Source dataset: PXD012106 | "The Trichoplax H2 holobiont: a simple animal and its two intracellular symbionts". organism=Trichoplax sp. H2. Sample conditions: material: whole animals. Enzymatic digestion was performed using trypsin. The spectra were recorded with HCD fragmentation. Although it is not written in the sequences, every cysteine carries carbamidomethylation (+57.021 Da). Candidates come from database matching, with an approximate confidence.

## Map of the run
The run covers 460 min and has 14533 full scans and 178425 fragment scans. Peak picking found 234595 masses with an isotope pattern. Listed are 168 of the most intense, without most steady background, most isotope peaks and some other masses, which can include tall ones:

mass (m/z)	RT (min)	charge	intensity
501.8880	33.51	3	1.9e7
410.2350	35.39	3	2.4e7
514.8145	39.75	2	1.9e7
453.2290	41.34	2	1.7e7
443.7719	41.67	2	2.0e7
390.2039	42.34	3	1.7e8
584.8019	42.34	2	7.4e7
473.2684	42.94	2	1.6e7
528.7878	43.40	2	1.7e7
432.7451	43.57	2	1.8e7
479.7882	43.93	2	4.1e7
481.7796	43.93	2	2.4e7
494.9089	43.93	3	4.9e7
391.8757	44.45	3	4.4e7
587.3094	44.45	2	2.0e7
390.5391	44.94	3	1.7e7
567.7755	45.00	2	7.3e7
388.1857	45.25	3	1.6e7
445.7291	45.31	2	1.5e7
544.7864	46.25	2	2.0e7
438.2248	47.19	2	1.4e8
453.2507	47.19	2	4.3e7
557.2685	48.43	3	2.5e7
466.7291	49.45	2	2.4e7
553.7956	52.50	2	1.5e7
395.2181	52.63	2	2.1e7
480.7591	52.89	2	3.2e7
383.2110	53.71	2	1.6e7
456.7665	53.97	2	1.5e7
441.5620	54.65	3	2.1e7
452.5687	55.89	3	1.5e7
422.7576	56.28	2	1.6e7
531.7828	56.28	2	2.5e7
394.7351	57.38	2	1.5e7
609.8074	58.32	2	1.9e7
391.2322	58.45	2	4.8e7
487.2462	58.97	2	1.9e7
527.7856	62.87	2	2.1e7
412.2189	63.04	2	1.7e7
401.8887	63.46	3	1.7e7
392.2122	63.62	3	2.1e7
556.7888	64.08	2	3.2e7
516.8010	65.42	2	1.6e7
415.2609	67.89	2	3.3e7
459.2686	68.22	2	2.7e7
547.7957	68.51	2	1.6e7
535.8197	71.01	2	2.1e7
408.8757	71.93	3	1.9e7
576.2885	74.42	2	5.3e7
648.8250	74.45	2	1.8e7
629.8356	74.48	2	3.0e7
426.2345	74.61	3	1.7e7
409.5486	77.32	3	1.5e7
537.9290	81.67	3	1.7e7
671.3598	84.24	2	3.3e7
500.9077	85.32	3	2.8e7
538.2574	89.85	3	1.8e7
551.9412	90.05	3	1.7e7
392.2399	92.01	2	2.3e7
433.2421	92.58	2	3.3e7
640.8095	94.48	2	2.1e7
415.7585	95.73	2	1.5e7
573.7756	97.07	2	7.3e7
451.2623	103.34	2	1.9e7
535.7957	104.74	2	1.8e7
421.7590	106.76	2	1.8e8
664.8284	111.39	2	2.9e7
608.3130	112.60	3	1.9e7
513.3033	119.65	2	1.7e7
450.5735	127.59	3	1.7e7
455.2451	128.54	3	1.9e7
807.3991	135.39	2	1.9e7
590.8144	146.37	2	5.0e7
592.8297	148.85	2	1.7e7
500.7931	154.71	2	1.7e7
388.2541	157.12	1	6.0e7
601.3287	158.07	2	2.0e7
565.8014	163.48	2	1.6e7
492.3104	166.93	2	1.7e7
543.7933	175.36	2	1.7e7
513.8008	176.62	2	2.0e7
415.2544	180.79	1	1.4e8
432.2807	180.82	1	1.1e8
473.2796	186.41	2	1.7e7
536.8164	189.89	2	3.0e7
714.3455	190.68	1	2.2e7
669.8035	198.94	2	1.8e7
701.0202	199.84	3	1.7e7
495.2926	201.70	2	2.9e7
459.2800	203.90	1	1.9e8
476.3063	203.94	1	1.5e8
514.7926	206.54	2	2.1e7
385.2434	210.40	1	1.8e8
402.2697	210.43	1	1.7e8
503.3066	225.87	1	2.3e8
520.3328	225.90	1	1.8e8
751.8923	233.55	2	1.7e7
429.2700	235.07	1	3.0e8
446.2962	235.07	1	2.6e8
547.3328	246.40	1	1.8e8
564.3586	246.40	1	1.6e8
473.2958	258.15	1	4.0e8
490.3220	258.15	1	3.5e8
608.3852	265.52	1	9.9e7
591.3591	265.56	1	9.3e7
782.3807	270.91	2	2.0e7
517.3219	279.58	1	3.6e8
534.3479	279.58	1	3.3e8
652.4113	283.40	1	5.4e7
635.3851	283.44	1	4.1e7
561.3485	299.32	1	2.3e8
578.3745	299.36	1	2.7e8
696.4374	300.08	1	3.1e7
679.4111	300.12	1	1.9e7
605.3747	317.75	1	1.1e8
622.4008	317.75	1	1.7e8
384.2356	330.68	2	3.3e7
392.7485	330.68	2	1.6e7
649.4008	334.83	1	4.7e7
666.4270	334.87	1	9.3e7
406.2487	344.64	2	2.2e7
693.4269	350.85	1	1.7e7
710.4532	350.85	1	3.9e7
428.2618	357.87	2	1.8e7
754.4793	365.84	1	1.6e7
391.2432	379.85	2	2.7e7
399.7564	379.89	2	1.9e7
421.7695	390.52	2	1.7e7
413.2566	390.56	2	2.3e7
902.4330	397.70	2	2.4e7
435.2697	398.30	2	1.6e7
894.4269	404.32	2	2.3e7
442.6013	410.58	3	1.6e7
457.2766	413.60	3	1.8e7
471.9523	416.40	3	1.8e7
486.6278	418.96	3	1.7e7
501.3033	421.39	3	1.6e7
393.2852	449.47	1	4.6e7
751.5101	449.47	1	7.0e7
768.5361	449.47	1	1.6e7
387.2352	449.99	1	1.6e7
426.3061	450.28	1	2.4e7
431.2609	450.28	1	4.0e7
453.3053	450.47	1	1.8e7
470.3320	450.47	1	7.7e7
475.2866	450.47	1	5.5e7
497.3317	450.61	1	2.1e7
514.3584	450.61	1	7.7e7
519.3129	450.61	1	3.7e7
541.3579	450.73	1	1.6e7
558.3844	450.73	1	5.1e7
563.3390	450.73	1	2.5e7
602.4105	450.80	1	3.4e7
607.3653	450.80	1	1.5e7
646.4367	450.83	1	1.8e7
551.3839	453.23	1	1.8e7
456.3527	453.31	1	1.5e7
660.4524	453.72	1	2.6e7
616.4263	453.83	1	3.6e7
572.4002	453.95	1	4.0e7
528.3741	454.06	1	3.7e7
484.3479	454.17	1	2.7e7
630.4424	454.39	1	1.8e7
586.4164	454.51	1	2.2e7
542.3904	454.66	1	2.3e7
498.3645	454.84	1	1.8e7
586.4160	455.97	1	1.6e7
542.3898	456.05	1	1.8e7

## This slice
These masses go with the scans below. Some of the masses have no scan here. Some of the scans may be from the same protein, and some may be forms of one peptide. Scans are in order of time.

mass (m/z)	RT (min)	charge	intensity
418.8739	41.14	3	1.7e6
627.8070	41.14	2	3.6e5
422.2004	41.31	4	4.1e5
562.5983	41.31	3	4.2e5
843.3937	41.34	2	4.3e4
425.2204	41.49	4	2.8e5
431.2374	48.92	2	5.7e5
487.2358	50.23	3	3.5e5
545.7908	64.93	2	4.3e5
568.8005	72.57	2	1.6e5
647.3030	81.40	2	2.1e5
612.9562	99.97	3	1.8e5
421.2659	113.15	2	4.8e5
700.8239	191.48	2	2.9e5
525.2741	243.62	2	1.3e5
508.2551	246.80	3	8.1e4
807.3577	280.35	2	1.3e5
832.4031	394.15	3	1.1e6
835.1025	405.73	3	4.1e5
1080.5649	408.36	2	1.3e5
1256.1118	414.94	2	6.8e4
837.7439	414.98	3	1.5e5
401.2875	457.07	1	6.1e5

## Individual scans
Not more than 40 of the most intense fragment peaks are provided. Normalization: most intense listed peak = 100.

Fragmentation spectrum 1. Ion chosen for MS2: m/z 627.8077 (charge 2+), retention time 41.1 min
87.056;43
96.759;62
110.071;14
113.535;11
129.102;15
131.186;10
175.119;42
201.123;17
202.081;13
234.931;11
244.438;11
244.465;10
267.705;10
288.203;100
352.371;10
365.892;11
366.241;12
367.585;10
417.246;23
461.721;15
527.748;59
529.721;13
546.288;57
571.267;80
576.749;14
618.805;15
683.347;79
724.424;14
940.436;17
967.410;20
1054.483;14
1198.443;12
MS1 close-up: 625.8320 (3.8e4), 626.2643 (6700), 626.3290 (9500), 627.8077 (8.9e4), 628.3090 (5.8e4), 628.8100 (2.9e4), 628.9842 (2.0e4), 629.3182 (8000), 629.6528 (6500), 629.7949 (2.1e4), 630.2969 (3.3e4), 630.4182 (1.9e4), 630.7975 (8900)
Ranking: {"LSNEQHEELR": "99%"}
Fragment matches:
87.056;43 "immonium N"
96.759;62 "?"
110.071;14 "immonium H"
113.535;11 "?"
129.102;15 "?"
131.186;10 "?"
175.119;42 "y1"
201.123;17 "b2"
202.081;13 "internal SN"
234.931;11 "?"
244.438;11 "?"
244.465;10 "?"
267.705;10 "?"
288.203;100 "y2"
352.371;10 "?"
365.892;11 "?"
366.241;12 "?"
367.585;10 "?"
417.246;23 "y3"
461.721;15 "y7-H2O(2+)"
527.748;59 "y8(2+)"
529.721;13 "?"
546.288;57 "y4"
571.267;80 "y9(2+)"
576.749;14 "?"
618.805;15 "p-H2O(2+)"
683.347;79 "y5"
724.424;14 "?"
940.436;17 "?"
967.410;20 "b8"
1054.483;14 "y8"
1198.443;12 "?"

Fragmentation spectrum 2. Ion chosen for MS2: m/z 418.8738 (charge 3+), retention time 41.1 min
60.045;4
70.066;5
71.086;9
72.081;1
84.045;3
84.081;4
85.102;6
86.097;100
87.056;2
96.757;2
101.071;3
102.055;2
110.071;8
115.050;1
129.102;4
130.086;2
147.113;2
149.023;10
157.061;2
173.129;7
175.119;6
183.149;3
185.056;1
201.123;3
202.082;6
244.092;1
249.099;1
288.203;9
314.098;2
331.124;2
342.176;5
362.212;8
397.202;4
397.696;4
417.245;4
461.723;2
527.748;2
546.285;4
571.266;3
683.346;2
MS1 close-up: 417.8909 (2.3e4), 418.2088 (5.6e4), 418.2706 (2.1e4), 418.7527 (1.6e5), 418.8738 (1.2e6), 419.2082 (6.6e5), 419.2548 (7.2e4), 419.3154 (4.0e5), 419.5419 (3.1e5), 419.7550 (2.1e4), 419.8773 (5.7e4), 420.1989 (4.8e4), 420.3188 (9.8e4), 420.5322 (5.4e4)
Same neutral mass as scan 1, in a different charge state and at about the same time. Recurring here: scan 1's b2, y1, y2, y3, y4, y5, y8(2+) and y9(2+).
Ranking: {"LSNEQHEELR": "99%"}
Fragment matches:
60.045;4 "immonium S"
70.066;5 "?"
71.086;9 "?"
72.081;1 "?"
84.045;3 "immonium E-H2O"
84.081;4 "?"
85.102;6 "?"
86.097;100 "immonium L/I"
87.056;2 "immonium N"
96.757;2 "?"
101.071;3 "immonium Q"
102.055;2 "immonium E"
110.071;8 "immonium H"
115.050;1 "?"
129.102;4 "?"
130.086;2 "?"
147.113;2 "?"
149.023;10 "?"
157.061;2 "?"
173.129;7 "a2"
175.119;6 "y1"
183.149;3 "?"
185.056;1 "?"
201.123;3 "b2"
202.082;6 "internal SN"
244.092;1 "internal NE"
249.099;1 "?"
288.203;9 "y2"
314.098;2 "?"
331.124;2 "internal SNE"
342.176;5 "y5(2+)"
362.212;8 "?"
397.202;4 "y6-H2O(2+)"
397.696;4 "y6-NH3(2+)"
417.245;4 "y3"
461.723;2 "y7-H2O(2+)"
527.748;2 "y8(2+)"
546.285;4 "y4"
571.266;3 "y9(2+)"
683.346;2 "y5"

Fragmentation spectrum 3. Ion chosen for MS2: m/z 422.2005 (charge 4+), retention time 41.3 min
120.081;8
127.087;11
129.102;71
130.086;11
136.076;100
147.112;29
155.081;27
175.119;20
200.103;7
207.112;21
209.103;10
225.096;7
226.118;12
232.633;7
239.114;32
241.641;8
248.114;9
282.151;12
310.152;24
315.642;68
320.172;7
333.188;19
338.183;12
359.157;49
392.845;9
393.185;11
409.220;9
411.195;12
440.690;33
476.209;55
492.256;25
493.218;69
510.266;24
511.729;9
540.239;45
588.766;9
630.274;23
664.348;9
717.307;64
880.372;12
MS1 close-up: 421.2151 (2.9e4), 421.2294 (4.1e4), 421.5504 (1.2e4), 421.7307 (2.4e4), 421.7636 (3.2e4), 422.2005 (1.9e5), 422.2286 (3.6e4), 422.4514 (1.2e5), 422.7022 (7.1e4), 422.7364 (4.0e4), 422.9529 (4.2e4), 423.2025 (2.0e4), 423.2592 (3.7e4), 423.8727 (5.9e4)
Ranking: {"VTHATPGAAYSHCASR": "99%"}
Fragment matches:
120.081;8 "?"
127.087;11 "internal PG-CO"
129.102;71 "?"
130.086;11 "?"
136.076;100 "immonium Y"
147.112;29 "?"
155.081;27 "internal PG"
175.119;20 "y1"
200.103;7 "internal GAA"
207.112;21 "?"
209.103;10 "internal HA"
225.096;7 "internal SH"
226.118;12 "internal PGA"
232.633;7 "?"
239.114;32 "internal TH"
241.641;8 "?"
248.114;9 "?"
282.151;12 "?"
310.152;24 "internal THA"
315.642;68 "y5(2+)"
320.172;7 "b3-H2O"
333.188;19 "y3"
338.183;12 "b3"
359.157;49 "y6(2+)"
392.845;9 "y11(3+)"
393.185;11 "?"
409.220;9 "b4"
411.195;12 "internal THAT"
440.690;33 "y7(2+)"
476.209;55 "y8(2+)"
492.256;25 "b5-H2O"
493.218;69 "y4"
510.266;24 "b5"
511.729;9 "y9(2+)"
540.239;45 "y10(2+)"
588.766;9 "y11(2+)"
630.274;23 "y5"
664.348;9 "b7"
717.307;64 "y6"
880.372;12 "y7"

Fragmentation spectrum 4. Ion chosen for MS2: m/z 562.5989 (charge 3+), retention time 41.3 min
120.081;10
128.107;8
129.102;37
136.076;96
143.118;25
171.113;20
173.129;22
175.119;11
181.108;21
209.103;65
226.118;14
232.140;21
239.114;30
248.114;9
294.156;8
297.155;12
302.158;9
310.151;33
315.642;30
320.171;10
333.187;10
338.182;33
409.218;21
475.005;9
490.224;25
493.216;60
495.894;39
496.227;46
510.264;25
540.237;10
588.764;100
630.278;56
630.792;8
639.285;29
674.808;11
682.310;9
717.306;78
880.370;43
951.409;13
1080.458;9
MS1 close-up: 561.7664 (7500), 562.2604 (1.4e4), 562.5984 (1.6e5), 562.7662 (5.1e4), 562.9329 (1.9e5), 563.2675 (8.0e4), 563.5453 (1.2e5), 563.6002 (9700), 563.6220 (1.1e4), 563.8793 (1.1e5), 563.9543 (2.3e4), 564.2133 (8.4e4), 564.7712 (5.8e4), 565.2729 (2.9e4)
The same neutral mass as scan 3, at another charge and at about the same time. The peaks in common include scan 3's y3, y4, y5, y5(2+), y6, y7, y10(2+) and y11(2+).
Ranking: {"VTHATPGAAYSHCASR": "99%"}
Fragment matches:
120.081;10 "?"
128.107;8 "?"
129.102;37 "?"
136.076;96 "immonium Y"
143.118;25 "?"
171.113;20 "?"
173.129;22 "a2"
175.119;11 "y1"
181.108;21 "internal HA-CO"
209.103;65 "internal HA"
226.118;14 "internal PGA"
232.140;21 "?"
239.114;30 "internal TH"
248.114;9 "?"
294.156;8 "?"
297.155;12 "internal PGAA"
302.158;9 "?"
310.151;33 "internal THA"
315.642;30 "y5(2+)"
320.171;10 "b3-H2O"
333.187;10 "y3"
338.182;33 "b3"
409.218;21 "b4"
475.005;9 "?"
490.224;25 "?"
493.216;60 "y4"
495.894;39 "y14(3+)"
496.227;46 "y14(3+) M+1"
510.264;25 "b5"
540.237;10 "y10(2+)"
588.764;100 "y11(2+)"
630.278;56 "y5"
630.792;8 "?"
639.285;29 "y12(2+)"
674.808;11 "y13(2+)"
682.310;9 "?"
717.306;78 "y6"
880.370;43 "y7"
951.409;13 "y8"
1080.458;9 "?"

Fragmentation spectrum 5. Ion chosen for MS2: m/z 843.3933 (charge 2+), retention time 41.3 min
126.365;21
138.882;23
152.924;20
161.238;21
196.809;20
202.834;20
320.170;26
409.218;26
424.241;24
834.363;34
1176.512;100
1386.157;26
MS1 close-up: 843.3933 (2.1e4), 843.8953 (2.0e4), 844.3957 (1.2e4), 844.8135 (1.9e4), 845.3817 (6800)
Ranking: {"VTHATPGAAYSHCASR": "60%", "another sequence or form": "40%"}
Fragment matches:
126.365;21 "?"
138.882;23 "?"
152.924;20 "?"
161.238;21 "?"
196.809;20 "?"
202.834;20 "?"
320.170;26 "b3-H2O"
409.218;26 "b4"
424.241;24 "?"
834.363;34 "?"
1176.512;100 "y11"
1386.157;26 "?"

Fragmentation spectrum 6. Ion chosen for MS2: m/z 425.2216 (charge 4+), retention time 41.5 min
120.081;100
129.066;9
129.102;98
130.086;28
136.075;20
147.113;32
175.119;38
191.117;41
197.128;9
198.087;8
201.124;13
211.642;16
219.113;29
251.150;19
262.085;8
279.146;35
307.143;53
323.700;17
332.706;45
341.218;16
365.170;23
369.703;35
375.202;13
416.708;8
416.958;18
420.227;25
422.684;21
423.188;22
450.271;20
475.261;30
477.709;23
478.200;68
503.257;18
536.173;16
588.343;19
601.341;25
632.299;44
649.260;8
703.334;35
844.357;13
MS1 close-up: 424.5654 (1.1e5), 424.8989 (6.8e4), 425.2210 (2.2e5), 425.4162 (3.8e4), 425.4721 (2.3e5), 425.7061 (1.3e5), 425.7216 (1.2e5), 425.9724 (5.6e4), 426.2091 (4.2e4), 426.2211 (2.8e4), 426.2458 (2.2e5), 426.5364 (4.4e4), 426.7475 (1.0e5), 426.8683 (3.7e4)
Ranking: none found

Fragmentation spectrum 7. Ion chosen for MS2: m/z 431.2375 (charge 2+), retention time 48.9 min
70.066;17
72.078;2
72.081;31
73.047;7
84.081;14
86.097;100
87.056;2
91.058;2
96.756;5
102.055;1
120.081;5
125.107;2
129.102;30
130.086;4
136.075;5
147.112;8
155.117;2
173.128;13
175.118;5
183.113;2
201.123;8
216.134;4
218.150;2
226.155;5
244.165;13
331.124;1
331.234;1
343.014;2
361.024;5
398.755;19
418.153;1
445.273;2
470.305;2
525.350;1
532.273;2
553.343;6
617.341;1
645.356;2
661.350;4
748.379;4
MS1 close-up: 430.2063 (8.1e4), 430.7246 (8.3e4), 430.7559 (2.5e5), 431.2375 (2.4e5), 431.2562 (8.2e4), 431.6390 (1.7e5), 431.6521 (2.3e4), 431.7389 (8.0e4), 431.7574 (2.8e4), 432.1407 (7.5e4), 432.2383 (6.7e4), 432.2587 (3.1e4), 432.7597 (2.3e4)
Ranking: {"LSSENIAK": "99%"}
Fragment matches:
70.066;17 "?"
72.078;2 "?"
72.081;31 "?"
73.047;7 "?"
84.081;14 "immonium K-NH3"
86.097;100 "immonium L/I"
87.056;2 "immonium N"
91.058;2 "?"
96.756;5 "?"
102.055;1 "immonium E"
120.081;5 "?"
125.107;2 "?"
129.102;30 "y1-H2O"
130.086;4 "y1-NH3"
136.075;5 "?"
147.112;8 "y1"
155.117;2 "?"
173.128;13 "a2"
175.118;5 "?"
183.113;2 "b2-H2O"
201.123;8 "b2"
216.134;4 "?"
218.150;2 "y2"
226.155;5 "?"
244.165;13 "?"
331.124;1 "internal SEN"
331.234;1 "y3"
343.014;2 "?"
361.024;5 "?"
398.755;19 "?"
418.153;1 "internal SSEN"
445.273;2 "y4"
470.305;2 "?"
525.350;1 "?"
532.273;2 "?"
553.343;6 "?"
617.341;1 "?"
645.356;2 "?"
661.350;4 "y6"
748.379;4 "y7"

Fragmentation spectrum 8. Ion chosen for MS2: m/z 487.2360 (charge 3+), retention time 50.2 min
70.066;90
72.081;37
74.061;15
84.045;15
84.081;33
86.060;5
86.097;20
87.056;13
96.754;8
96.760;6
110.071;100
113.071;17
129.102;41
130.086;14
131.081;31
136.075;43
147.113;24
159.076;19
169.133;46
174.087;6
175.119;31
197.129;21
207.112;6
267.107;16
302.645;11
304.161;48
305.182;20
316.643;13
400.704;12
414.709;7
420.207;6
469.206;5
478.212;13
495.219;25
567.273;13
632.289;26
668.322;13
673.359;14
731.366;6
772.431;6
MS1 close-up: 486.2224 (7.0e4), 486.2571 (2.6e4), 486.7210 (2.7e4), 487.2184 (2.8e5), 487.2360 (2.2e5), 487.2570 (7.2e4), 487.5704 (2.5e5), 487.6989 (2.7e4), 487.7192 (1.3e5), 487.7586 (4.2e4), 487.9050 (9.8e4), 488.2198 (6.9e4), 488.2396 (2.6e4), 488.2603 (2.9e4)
Ranking: {"HELDHPVVNDER": "99%"}
Fragment matches:
70.066;90 "immonium P"
72.081;37 "immonium V"
74.061;15 "?"
84.045;15 "immonium E-H2O"
84.081;33 "?"
86.060;5 "?"
86.097;20 "immonium L/I"
87.056;13 "immonium N"
96.754;8 "?"
96.760;6 "?"
110.071;100 "immonium H"
113.071;17 "?"
129.102;41 "?"
130.086;14 "?"
131.081;31 "?"
136.075;43 "?"
147.113;24 "?"
159.076;19 "?"
169.133;46 "internal PV-CO"
174.087;6 "?"
175.119;31 "y1"
197.129;21 "internal PV"
207.112;6 "?"
267.107;16 "b2"
302.645;11 "?"
304.161;48 "y2"
305.182;20 "?"
316.643;13 "b5(2+)"
400.704;12 "?"
414.709;7 "?"
420.207;6 "?"
469.206;5 "?"
478.212;13 "?"
495.219;25 "b4"
567.273;13 "?"
632.289;26 "?"
668.322;13 "?"
673.359;14 "?"
731.366;6 "y6"
772.431;6 "?"
Another precursor seems to contribute: GTM(+15.99)TFDGTK, 2+, precursor 487.22. Ions: y1 147.113, b2 159.076, y3 305.182, y4 420.207, y5 567.273, y6 668.322

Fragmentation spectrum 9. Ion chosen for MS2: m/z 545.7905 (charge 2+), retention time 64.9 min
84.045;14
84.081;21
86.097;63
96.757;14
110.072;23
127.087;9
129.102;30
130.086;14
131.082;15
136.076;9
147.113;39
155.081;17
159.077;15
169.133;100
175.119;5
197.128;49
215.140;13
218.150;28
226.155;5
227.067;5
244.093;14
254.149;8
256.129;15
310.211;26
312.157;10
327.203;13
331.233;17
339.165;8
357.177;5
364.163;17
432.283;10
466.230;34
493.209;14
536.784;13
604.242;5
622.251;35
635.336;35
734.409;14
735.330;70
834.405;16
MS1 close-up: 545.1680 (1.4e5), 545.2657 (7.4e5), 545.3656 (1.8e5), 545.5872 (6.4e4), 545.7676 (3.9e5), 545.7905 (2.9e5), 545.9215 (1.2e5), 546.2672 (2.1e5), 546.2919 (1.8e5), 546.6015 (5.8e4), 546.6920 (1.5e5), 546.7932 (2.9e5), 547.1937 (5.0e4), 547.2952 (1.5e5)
Ranking: {"QDIVSSSQVK": "90%"}
Fragment matches:
84.045;14 "immonium Q-NH3"
84.081;21 "immonium K-NH3"
86.097;63 "immonium L/I"
96.757;14 "?"
110.072;23 "?"
127.087;9 "?"
129.102;30 "y1-H2O"
130.086;14 "y1-NH3"
131.082;15 "?"
136.076;9 "?"
147.113;39 "y1"
155.081;17 "?"
159.077;15 "?"
169.133;100 "?"
175.119;5 "?"
197.128;49 "?"
215.140;13 "?"
218.150;28 "?"
226.155;5 "?"
227.067;5 "b2-NH3"
244.093;14 "b2"
254.149;8 "?"
256.129;15 "?"
310.211;26 "?"
312.157;10 "?"
327.203;13 "?"
331.233;17 "?"
339.165;8 "b3-H2O"
357.177;5 "b3"
364.163;17 "?"
432.283;10 "?"
466.230;34 "?"
493.209;14 "?"
536.784;13 "p-H2O(2+)"
604.242;5 "?"
622.251;35 "?"
635.336;35 "y6"
734.409;14 "y7"
735.330;70 "?"
834.405;16 "?"
Another precursor seems to contribute: TGPVLEEGCK, 2+, precursor 545.27. Ions: b2 159.077, b3 256.129, y3 364.163, y4 493.209, y5 622.251, y6 735.330, y7 834.405

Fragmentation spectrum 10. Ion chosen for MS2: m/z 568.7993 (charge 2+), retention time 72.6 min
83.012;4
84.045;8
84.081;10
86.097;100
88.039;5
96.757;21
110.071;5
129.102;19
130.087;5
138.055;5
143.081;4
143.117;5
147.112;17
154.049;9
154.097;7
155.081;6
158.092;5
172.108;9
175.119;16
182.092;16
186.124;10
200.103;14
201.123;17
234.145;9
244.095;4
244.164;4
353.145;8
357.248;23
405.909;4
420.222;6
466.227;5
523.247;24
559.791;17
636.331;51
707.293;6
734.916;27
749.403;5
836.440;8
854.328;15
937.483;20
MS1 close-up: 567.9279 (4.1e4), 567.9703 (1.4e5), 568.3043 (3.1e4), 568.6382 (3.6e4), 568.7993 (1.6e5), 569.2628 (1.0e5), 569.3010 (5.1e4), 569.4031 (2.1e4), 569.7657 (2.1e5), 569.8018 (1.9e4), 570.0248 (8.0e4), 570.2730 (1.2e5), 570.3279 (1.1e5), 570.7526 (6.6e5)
Ranking: {"QATSILSSSSR": "99%"}
Fragment matches:
83.012;4 "?"
84.045;8 "immonium Q-NH3"
84.081;10 "?"
86.097;100 "immonium L/I"
88.039;5 "?"
96.757;21 "?"
110.071;5 "?"
129.102;19 "?"
130.087;5 "?"
138.055;5 "?"
143.081;4 "?"
143.117;5 "?"
147.112;17 "?"
154.049;9 "?"
154.097;7 "?"
155.081;6 "?"
158.092;5 "y1-NH3"
172.108;9 "a2"
175.119;16 "y1"
182.092;16 "b2-H2O"
186.124;10 "?"
200.103;14 "b2"
201.123;17 "internal SI"
234.145;9 "?"
244.095;4 "?"
244.164;4 "?"
353.145;8 "?"
357.248;23 "?"
405.909;4 "?"
420.222;6 "?"
466.227;5 "?"
523.247;24 "y5"
559.791;17 "p-H2O(2+)"
636.331;51 "y6"
707.293;6 "?"
734.916;27 "?"
749.403;5 "?"
836.440;8 "y8"
854.328;15 "?"
937.483;20 "?"

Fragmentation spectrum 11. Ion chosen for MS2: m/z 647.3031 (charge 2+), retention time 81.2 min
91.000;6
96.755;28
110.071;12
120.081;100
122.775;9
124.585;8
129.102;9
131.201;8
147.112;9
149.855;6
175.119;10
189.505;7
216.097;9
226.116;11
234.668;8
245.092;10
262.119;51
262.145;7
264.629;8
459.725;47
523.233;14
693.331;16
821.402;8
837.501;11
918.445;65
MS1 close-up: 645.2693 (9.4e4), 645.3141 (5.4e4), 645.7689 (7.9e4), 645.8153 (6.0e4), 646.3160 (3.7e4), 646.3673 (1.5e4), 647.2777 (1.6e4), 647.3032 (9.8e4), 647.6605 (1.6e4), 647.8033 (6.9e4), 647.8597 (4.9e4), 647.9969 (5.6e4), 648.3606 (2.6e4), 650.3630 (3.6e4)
Ranking: {"FNNPQGITCSR": "99%"}
Fragment matches:
91.000;6 "?"
96.755;28 "?"
110.071;12 "?"
120.081;100 "immonium F"
122.775;9 "?"
124.585;8 "?"
129.102;9 "?"
131.201;8 "?"
147.112;9 "?"
149.855;6 "?"
175.119;10 "y1"
189.505;7 "?"
216.097;9 "?"
226.116;11 "internal PQ"
234.668;8 "?"
245.092;10 "b2-NH3"
262.119;51 "b2"
262.145;7 "?"
264.629;8 "?"
459.725;47 "y8(2+)"
523.233;14 "y4"
693.331;16 "y6"
821.402;8 "y7"
837.501;11 "?"
918.445;65 "y8"

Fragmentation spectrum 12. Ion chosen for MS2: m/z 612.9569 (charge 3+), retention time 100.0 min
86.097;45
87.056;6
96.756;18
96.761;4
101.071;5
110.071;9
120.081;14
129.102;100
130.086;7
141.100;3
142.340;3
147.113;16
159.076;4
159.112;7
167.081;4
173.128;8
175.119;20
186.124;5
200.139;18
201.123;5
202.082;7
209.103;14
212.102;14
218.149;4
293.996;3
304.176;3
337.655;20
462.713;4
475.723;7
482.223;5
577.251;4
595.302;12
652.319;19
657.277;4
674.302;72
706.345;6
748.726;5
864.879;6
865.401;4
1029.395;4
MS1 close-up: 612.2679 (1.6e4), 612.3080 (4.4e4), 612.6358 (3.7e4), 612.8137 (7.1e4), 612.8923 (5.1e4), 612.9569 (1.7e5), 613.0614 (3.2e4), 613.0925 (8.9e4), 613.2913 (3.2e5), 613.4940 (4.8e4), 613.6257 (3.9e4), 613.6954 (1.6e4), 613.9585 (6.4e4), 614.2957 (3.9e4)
Ranking: {"HALCLGPNSNVPNCQR": "99%"}
Fragment matches:
86.097;45 "immonium L/I"
87.056;6 "immonium N"
96.756;18 "?"
96.761;4 "?"
101.071;5 "immonium Q"
110.071;9 "immonium H"
120.081;14 "?"
129.102;100 "?"
130.086;7 "?"
141.100;3 "?"
142.340;3 "?"
147.113;16 "?"
159.076;4 "?"
159.112;7 "?"
167.081;4 "?"
173.128;8 "?"
175.119;20 "y1"
186.124;5 "?"
200.139;18 "?"
201.123;5 "?"
202.082;7 "internal NS"
209.103;14 "b2"
212.102;14 "internal PN"
218.149;4 "?"
293.996;3 "?"
304.176;3 "b3-H2O"
337.655;20 "y5(2+)"
462.713;4 "?"
475.723;7 "b9(2+)"
482.223;5 "b4"
577.251;4 "y4"
595.302;12 "b5"
652.319;19 "b6"
657.277;4 "y5-NH3"
674.302;72 "y5"
706.345;6 "?"
748.726;5 "?"
864.879;6 "?"
865.401;4 "?"
1029.395;4 "?"

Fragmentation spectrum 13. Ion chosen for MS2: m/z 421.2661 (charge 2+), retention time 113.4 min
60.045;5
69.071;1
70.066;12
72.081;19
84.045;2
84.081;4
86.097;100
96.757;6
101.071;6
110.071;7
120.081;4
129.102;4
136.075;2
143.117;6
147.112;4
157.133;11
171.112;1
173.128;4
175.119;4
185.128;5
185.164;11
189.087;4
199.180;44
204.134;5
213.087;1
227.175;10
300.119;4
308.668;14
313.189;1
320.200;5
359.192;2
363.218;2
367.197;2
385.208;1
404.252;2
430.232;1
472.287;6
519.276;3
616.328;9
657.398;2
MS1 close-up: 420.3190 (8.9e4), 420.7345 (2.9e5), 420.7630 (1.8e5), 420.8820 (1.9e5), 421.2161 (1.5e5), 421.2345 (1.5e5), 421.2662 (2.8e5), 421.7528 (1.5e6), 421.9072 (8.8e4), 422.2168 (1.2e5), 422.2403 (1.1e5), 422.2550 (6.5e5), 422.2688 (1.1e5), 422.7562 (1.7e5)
Ranking: unassigned

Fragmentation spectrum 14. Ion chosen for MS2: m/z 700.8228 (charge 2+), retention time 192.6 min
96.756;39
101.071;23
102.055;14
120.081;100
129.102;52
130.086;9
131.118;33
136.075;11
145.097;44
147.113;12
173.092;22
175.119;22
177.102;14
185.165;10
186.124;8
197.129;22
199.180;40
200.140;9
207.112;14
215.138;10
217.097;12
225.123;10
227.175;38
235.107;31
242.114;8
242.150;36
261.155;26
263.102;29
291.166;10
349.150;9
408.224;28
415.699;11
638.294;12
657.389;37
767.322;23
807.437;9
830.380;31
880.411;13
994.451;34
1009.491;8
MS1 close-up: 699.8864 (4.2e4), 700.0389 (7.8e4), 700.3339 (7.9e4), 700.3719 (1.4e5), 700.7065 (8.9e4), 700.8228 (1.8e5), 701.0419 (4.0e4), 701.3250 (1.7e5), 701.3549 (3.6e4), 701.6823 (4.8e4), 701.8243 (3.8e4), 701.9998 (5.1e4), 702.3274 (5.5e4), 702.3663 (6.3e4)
Ranking: {"FDESDTNALFGGK": "99%"}
Fragment matches:
96.756;39 "?"
101.071;23 "?"
102.055;14 "immonium E"
120.081;100 "immonium F"
129.102;52 "y1-H2O"
130.086;9 "y1-NH3"
131.118;33 "?"
136.075;11 "?"
145.097;44 "?"
147.113;12 "y1"
173.092;22 "?"
175.119;22 "?"
177.102;14 "?"
185.165;10 "?"
186.124;8 "y2-H2O"
197.129;22 "?"
199.180;40 "?"
200.140;9 "?"
207.112;14 "?"
215.138;10 "?"
217.097;12 "?"
225.123;10 "?"
227.175;38 "?"
235.107;31 "a2"
242.114;8 "?"
242.150;36 "?"
261.155;26 "y3"
263.102;29 "b2"
291.166;10 "?"
349.150;9 "?"
408.224;28 "y4"
415.699;11 "?"
638.294;12 "?"
657.389;37 "?"
767.322;23 "?"
807.437;9 "y8"
830.380;31 "?"
880.411;13 "?"
994.451;34 "?"
1009.491;8 "y10"

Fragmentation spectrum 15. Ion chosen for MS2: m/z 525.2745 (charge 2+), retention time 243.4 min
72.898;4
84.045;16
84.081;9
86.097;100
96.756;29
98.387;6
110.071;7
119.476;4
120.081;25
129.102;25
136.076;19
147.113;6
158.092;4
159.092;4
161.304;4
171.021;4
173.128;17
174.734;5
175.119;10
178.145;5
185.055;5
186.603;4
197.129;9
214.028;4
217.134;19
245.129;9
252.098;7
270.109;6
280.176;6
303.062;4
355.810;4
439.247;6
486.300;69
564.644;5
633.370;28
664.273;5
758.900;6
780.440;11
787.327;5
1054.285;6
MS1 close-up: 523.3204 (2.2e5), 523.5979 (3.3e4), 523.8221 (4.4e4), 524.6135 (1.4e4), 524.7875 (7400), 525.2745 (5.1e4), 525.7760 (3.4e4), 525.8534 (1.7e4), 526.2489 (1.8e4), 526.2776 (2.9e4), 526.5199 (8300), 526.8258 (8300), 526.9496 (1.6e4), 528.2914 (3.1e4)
Ranking: {"DGPFFPTLR": "99%"}
Fragment matches:
72.898;4 "?"
84.045;16 "?"
84.081;9 "?"
86.097;100 "immonium L/I"
96.756;29 "?"
98.387;6 "?"
110.071;7 "?"
119.476;4 "?"
120.081;25 "immonium F"
129.102;25 "?"
136.076;19 "?"
147.113;6 "?"
158.092;4 "y1-NH3"
159.092;4 "?"
161.304;4 "?"
171.021;4 "?"
173.128;17 "?"
174.734;5 "?"
175.119;10 "y1"
178.145;5 "?"
185.055;5 "?"
186.603;4 "?"
197.129;9 "?"
214.028;4 "?"
217.134;19 "internal PF-CO"
245.129;9 "internal PF"
252.098;7 "b3-H2O"
270.109;6 "b3"
280.176;6 "?"
303.062;4 "?"
355.810;4 "?"
439.247;6 "y7(2+)"
486.300;69 "y4"
564.644;5 "?"
633.370;28 "y5"
664.273;5 "?"
758.900;6 "?"
780.440;11 "y6"
787.327;5 "?"
1054.285;6 "?"

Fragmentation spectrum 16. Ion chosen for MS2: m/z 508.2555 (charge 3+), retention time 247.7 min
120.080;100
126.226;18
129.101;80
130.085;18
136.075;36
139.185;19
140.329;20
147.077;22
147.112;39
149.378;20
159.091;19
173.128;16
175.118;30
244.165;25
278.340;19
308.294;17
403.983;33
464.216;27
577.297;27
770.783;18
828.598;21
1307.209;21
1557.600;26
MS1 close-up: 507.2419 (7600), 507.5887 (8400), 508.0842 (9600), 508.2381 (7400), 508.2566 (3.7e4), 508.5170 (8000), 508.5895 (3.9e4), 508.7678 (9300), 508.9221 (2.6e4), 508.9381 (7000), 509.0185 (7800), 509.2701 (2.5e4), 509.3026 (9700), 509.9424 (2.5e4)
Ranking: none found

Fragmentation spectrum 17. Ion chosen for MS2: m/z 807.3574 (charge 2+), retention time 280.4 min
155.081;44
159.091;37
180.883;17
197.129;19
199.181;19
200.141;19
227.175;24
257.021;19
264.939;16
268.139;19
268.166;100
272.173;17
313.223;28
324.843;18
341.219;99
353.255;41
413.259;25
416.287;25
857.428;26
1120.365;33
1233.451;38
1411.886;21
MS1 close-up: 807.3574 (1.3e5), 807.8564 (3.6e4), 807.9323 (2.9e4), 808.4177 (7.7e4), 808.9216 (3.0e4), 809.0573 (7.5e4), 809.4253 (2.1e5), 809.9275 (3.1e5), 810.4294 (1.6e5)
Ranking: {"HRHEQDHNCQPR": "50%", "another sequence or form": "50%"}
Fragment matches:
155.081;44 "?"
159.091;37 "?"
180.883;17 "?"
197.129;19 "?"
199.181;19 "?"
200.141;19 "?"
227.175;24 "?"
257.021;19 "?"
264.939;16 "?"
268.139;19 "?"
268.166;100 "?"
272.173;17 "y2"
313.223;28 "?"
324.843;18 "?"
341.219;99 "?"
353.255;41 "?"
413.259;25 "?"
416.287;25 "?"
857.428;26 "?"
1120.365;33 "?"
1233.451;38 "?"
1411.886;21 "?"

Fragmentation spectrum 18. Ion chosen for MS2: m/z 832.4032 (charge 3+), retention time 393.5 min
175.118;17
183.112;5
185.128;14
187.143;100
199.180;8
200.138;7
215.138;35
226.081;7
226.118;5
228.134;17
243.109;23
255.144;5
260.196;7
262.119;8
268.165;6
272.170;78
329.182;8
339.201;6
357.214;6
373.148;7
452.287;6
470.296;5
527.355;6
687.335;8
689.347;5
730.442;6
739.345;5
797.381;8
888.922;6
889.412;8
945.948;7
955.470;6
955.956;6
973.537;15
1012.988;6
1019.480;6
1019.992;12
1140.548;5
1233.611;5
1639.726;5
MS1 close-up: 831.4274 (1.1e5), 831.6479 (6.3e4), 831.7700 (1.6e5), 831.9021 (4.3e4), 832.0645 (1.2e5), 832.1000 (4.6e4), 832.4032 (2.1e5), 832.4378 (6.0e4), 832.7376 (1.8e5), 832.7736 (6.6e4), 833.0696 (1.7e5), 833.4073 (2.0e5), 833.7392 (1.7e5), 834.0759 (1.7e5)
Ranking: no confident match

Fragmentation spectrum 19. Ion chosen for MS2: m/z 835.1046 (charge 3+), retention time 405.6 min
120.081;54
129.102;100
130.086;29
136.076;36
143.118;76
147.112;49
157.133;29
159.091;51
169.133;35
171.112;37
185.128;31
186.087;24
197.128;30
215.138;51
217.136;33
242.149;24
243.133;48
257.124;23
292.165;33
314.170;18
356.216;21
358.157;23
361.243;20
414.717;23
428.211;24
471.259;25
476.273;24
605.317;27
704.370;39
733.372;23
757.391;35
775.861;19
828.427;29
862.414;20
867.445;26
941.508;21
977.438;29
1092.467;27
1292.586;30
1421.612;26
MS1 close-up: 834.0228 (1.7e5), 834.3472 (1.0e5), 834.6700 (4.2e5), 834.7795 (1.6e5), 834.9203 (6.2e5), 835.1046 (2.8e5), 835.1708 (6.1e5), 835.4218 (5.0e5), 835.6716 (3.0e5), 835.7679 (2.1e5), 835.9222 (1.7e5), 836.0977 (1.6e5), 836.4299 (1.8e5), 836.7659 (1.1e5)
Ranking: {"GIAIENIHFLGDGLWYVSELEK": "90%"}
Fragment matches:
120.081;54 "immonium F"
129.102;100 "y1-H2O"
130.086;29 "y1-NH3"
136.076;36 "immonium Y"
143.118;76 "a2"
147.112;49 "y1"
157.133;29 "?"
159.091;51 "immonium W"
169.133;35 "?"
171.112;37 "b2"
185.128;31 "?"
186.087;24 "?"
197.128;30 "?"
215.138;51 "?"
217.136;33 "?"
242.149;24 "b3"
243.133;48 "?"
257.124;23 "?"
292.165;33 "?"
314.170;18 "internal AIE"
356.216;21 "?"
358.157;23 "?"
361.243;20 "?"
414.717;23 "?"
428.211;24 "internal AIEN"
471.259;25 "?"
476.273;24 "?"
605.317;27 "y5"
704.370;39 "y6"
733.372;23 "?"
757.391;35 "?"
775.861;19 "?"
828.427;29 "y14(2+)"
862.414;20 "?"
867.445;26 "y7"
941.508;21 "?"
977.438;29 "?"
1092.467;27 "?"
1292.586;30 "?"
1421.612;26 "?"

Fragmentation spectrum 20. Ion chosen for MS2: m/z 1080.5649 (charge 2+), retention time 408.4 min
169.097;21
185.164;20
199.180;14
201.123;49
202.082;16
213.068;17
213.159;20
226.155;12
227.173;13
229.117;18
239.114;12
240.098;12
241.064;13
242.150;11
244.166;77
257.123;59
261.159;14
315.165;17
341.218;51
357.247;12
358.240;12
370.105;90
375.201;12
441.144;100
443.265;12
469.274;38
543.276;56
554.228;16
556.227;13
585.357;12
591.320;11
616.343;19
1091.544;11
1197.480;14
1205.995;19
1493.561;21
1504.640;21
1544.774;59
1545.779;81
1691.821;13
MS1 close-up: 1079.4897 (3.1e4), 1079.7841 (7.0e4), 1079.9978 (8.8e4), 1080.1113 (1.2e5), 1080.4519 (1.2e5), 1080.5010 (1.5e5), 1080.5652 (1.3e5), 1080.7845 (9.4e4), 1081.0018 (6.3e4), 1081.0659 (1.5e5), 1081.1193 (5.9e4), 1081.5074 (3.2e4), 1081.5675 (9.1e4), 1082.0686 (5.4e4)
Ranking: {"VLQQFPDLQDYIDDILPK": "90%"}
Fragment matches:
169.097;21 "?"
185.164;20 "a2"
199.180;14 "?"
201.123;49 "?"
202.082;16 "?"
213.068;17 "?"
213.159;20 "b2"
226.155;12 "y2-H2O"
227.173;13 "?"
229.117;18 "?"
239.114;12 "?"
240.098;12 "?"
241.064;13 "?"
242.150;11 "?"
244.166;77 "y2"
257.123;59 "?"
261.159;14 "?"
315.165;17 "?"
341.218;51 "b3"
357.247;12 "y3"
358.240;12 "?"
370.105;90 "?"
375.201;12 "?"
441.144;100 "?"
443.265;12 "?"
469.274;38 "b4"
543.276;56 "?"
554.228;16 "?"
556.227;13 "?"
585.357;12 "y5"
591.320;11 "?"
616.343;19 "b5"
1091.544;11 "y9"
1197.480;14 "?"
1205.995;19 "?"
1493.561;21 "?"
1504.640;21 "?"
1544.774;59 "y13"
1545.779;81 "y13 M+1"
1691.821;13 "?"

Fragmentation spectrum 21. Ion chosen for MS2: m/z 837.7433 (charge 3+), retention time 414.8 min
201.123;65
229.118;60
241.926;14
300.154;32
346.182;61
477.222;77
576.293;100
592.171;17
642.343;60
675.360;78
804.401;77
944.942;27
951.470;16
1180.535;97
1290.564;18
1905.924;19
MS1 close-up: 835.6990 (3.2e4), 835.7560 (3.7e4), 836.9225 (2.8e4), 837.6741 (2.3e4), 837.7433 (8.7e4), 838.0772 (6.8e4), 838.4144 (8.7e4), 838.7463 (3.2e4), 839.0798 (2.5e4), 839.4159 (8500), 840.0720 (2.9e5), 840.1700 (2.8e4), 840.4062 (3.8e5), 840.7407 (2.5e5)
Ranking: {"DIATQLLDAYNIGDGFEVVMGGGR": "90%"}
Fragment matches:
201.123;65 "a2"
229.118;60 "b2"
241.926;14 "?"
300.154;32 "b3"
346.182;61 "y4"
477.222;77 "y5"
576.293;100 "y6"
592.171;17 "?"
642.343;60 "b6"
675.360;78 "y7"
804.401;77 "y8"
944.942;27 "?"
951.470;16 "y9"
1180.535;97 "y12"
1290.564;18 "?"
1905.924;19 "?"

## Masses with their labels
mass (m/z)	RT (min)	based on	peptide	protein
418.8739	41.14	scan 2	LSNEQHEELR	Uncharacterized protein (B3RS91)
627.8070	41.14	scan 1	LSNEQHEELR	Uncharacterized protein (B3RS91)
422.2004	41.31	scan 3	VTHATPGAAYSHCASR	Alkaline phosphatase (B3RR75)
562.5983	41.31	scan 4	VTHATPGAAYSHCASR	Alkaline phosphatase (B3RR75)
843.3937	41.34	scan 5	VTHATPGAAYSHCASR (uncertain)	Alkaline phosphatase (B3RR75), if the peptide is right
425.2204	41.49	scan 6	unknown	-
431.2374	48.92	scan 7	LSSENIAK	PUA domain-containing protein (B3RWP3)
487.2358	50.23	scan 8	HELDHPVVNDER	Thioredoxin-like fold domain-containing protein (B3S2S5)
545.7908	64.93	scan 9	QDIVSSSQVK	PUA domain-containing protein (B3RWP3)
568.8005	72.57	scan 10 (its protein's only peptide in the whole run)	QATSILSSSSR	Myosin motor domain-containing protein (B3S527) (rests on one peptide)
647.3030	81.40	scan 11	FNNPQGITCSR	Thioredoxin-like fold domain-containing protein (B3S2S5)
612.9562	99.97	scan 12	HALCLGPNSNVPNCQR	Alkaline phosphatase (B3RR75)
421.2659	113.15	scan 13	unknown	-
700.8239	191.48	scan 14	FDESDTNALFGGK	Uncharacterized protein (B3RS91)
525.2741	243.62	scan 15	DGPFFPTLR	PUA domain-containing protein (B3RWP3)
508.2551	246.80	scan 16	unknown	-
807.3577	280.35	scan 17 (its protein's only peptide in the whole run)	HRHEQDHNCQPR (uncertain)	AN1-type domain-containing protein (B3S9T7), if the peptide is right (rests on one peptide)
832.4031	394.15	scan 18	unknown	-
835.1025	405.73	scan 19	GIAIENIHFLGDGLWYVSELEK	PUA domain-containing protein (B3RWP3)
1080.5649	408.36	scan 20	VLQQFPDLQDYIDDILPK	PUA domain-containing protein (B3RWP3)
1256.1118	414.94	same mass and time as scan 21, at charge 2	DIATQLLDAYNIGDGFEVVMGGGR	Alkaline phosphatase (B3RR75)
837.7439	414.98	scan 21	DIATQLLDAYNIGDGFEVVMGGGR	Alkaline phosphatase (B3RR75)
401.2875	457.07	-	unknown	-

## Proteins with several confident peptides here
- Scans 1, 2 and 14: 2 peptides of Uncharacterized protein (TRIADDRAFT_54514, B3RS91, Trichoplax adhaerens). These scans cover residues 40-52 and 98-107 of its 282 residues.
- Scans 3, 4, 12 and 21: 3 peptides of Alkaline phosphatase (TRIADDRAFT_54135, B3RR75, Trichoplax adhaerens). These scans cover residues 168-183, 200-223 and 483-498 of its 527 residues. Scan 5 may belong here too.
- Scans 7, 9, 15, 19 and 20: 5 peptides of PUA domain-containing protein (TRIADDRAFT_25864, B3RWP3, Trichoplax adhaerens). These scans cover residues 9-18, 29-46, 75-83, 150-157 and 161-182 of its 182 residues.
- Scans 8 and 11: 2 peptides of Thioredoxin-like fold domain-containing protein (TRIADDRAFT_11855, B3S2S5, Trichoplax adhaerens). These scans cover residues 84-95 and 226-236 of its 507 residues.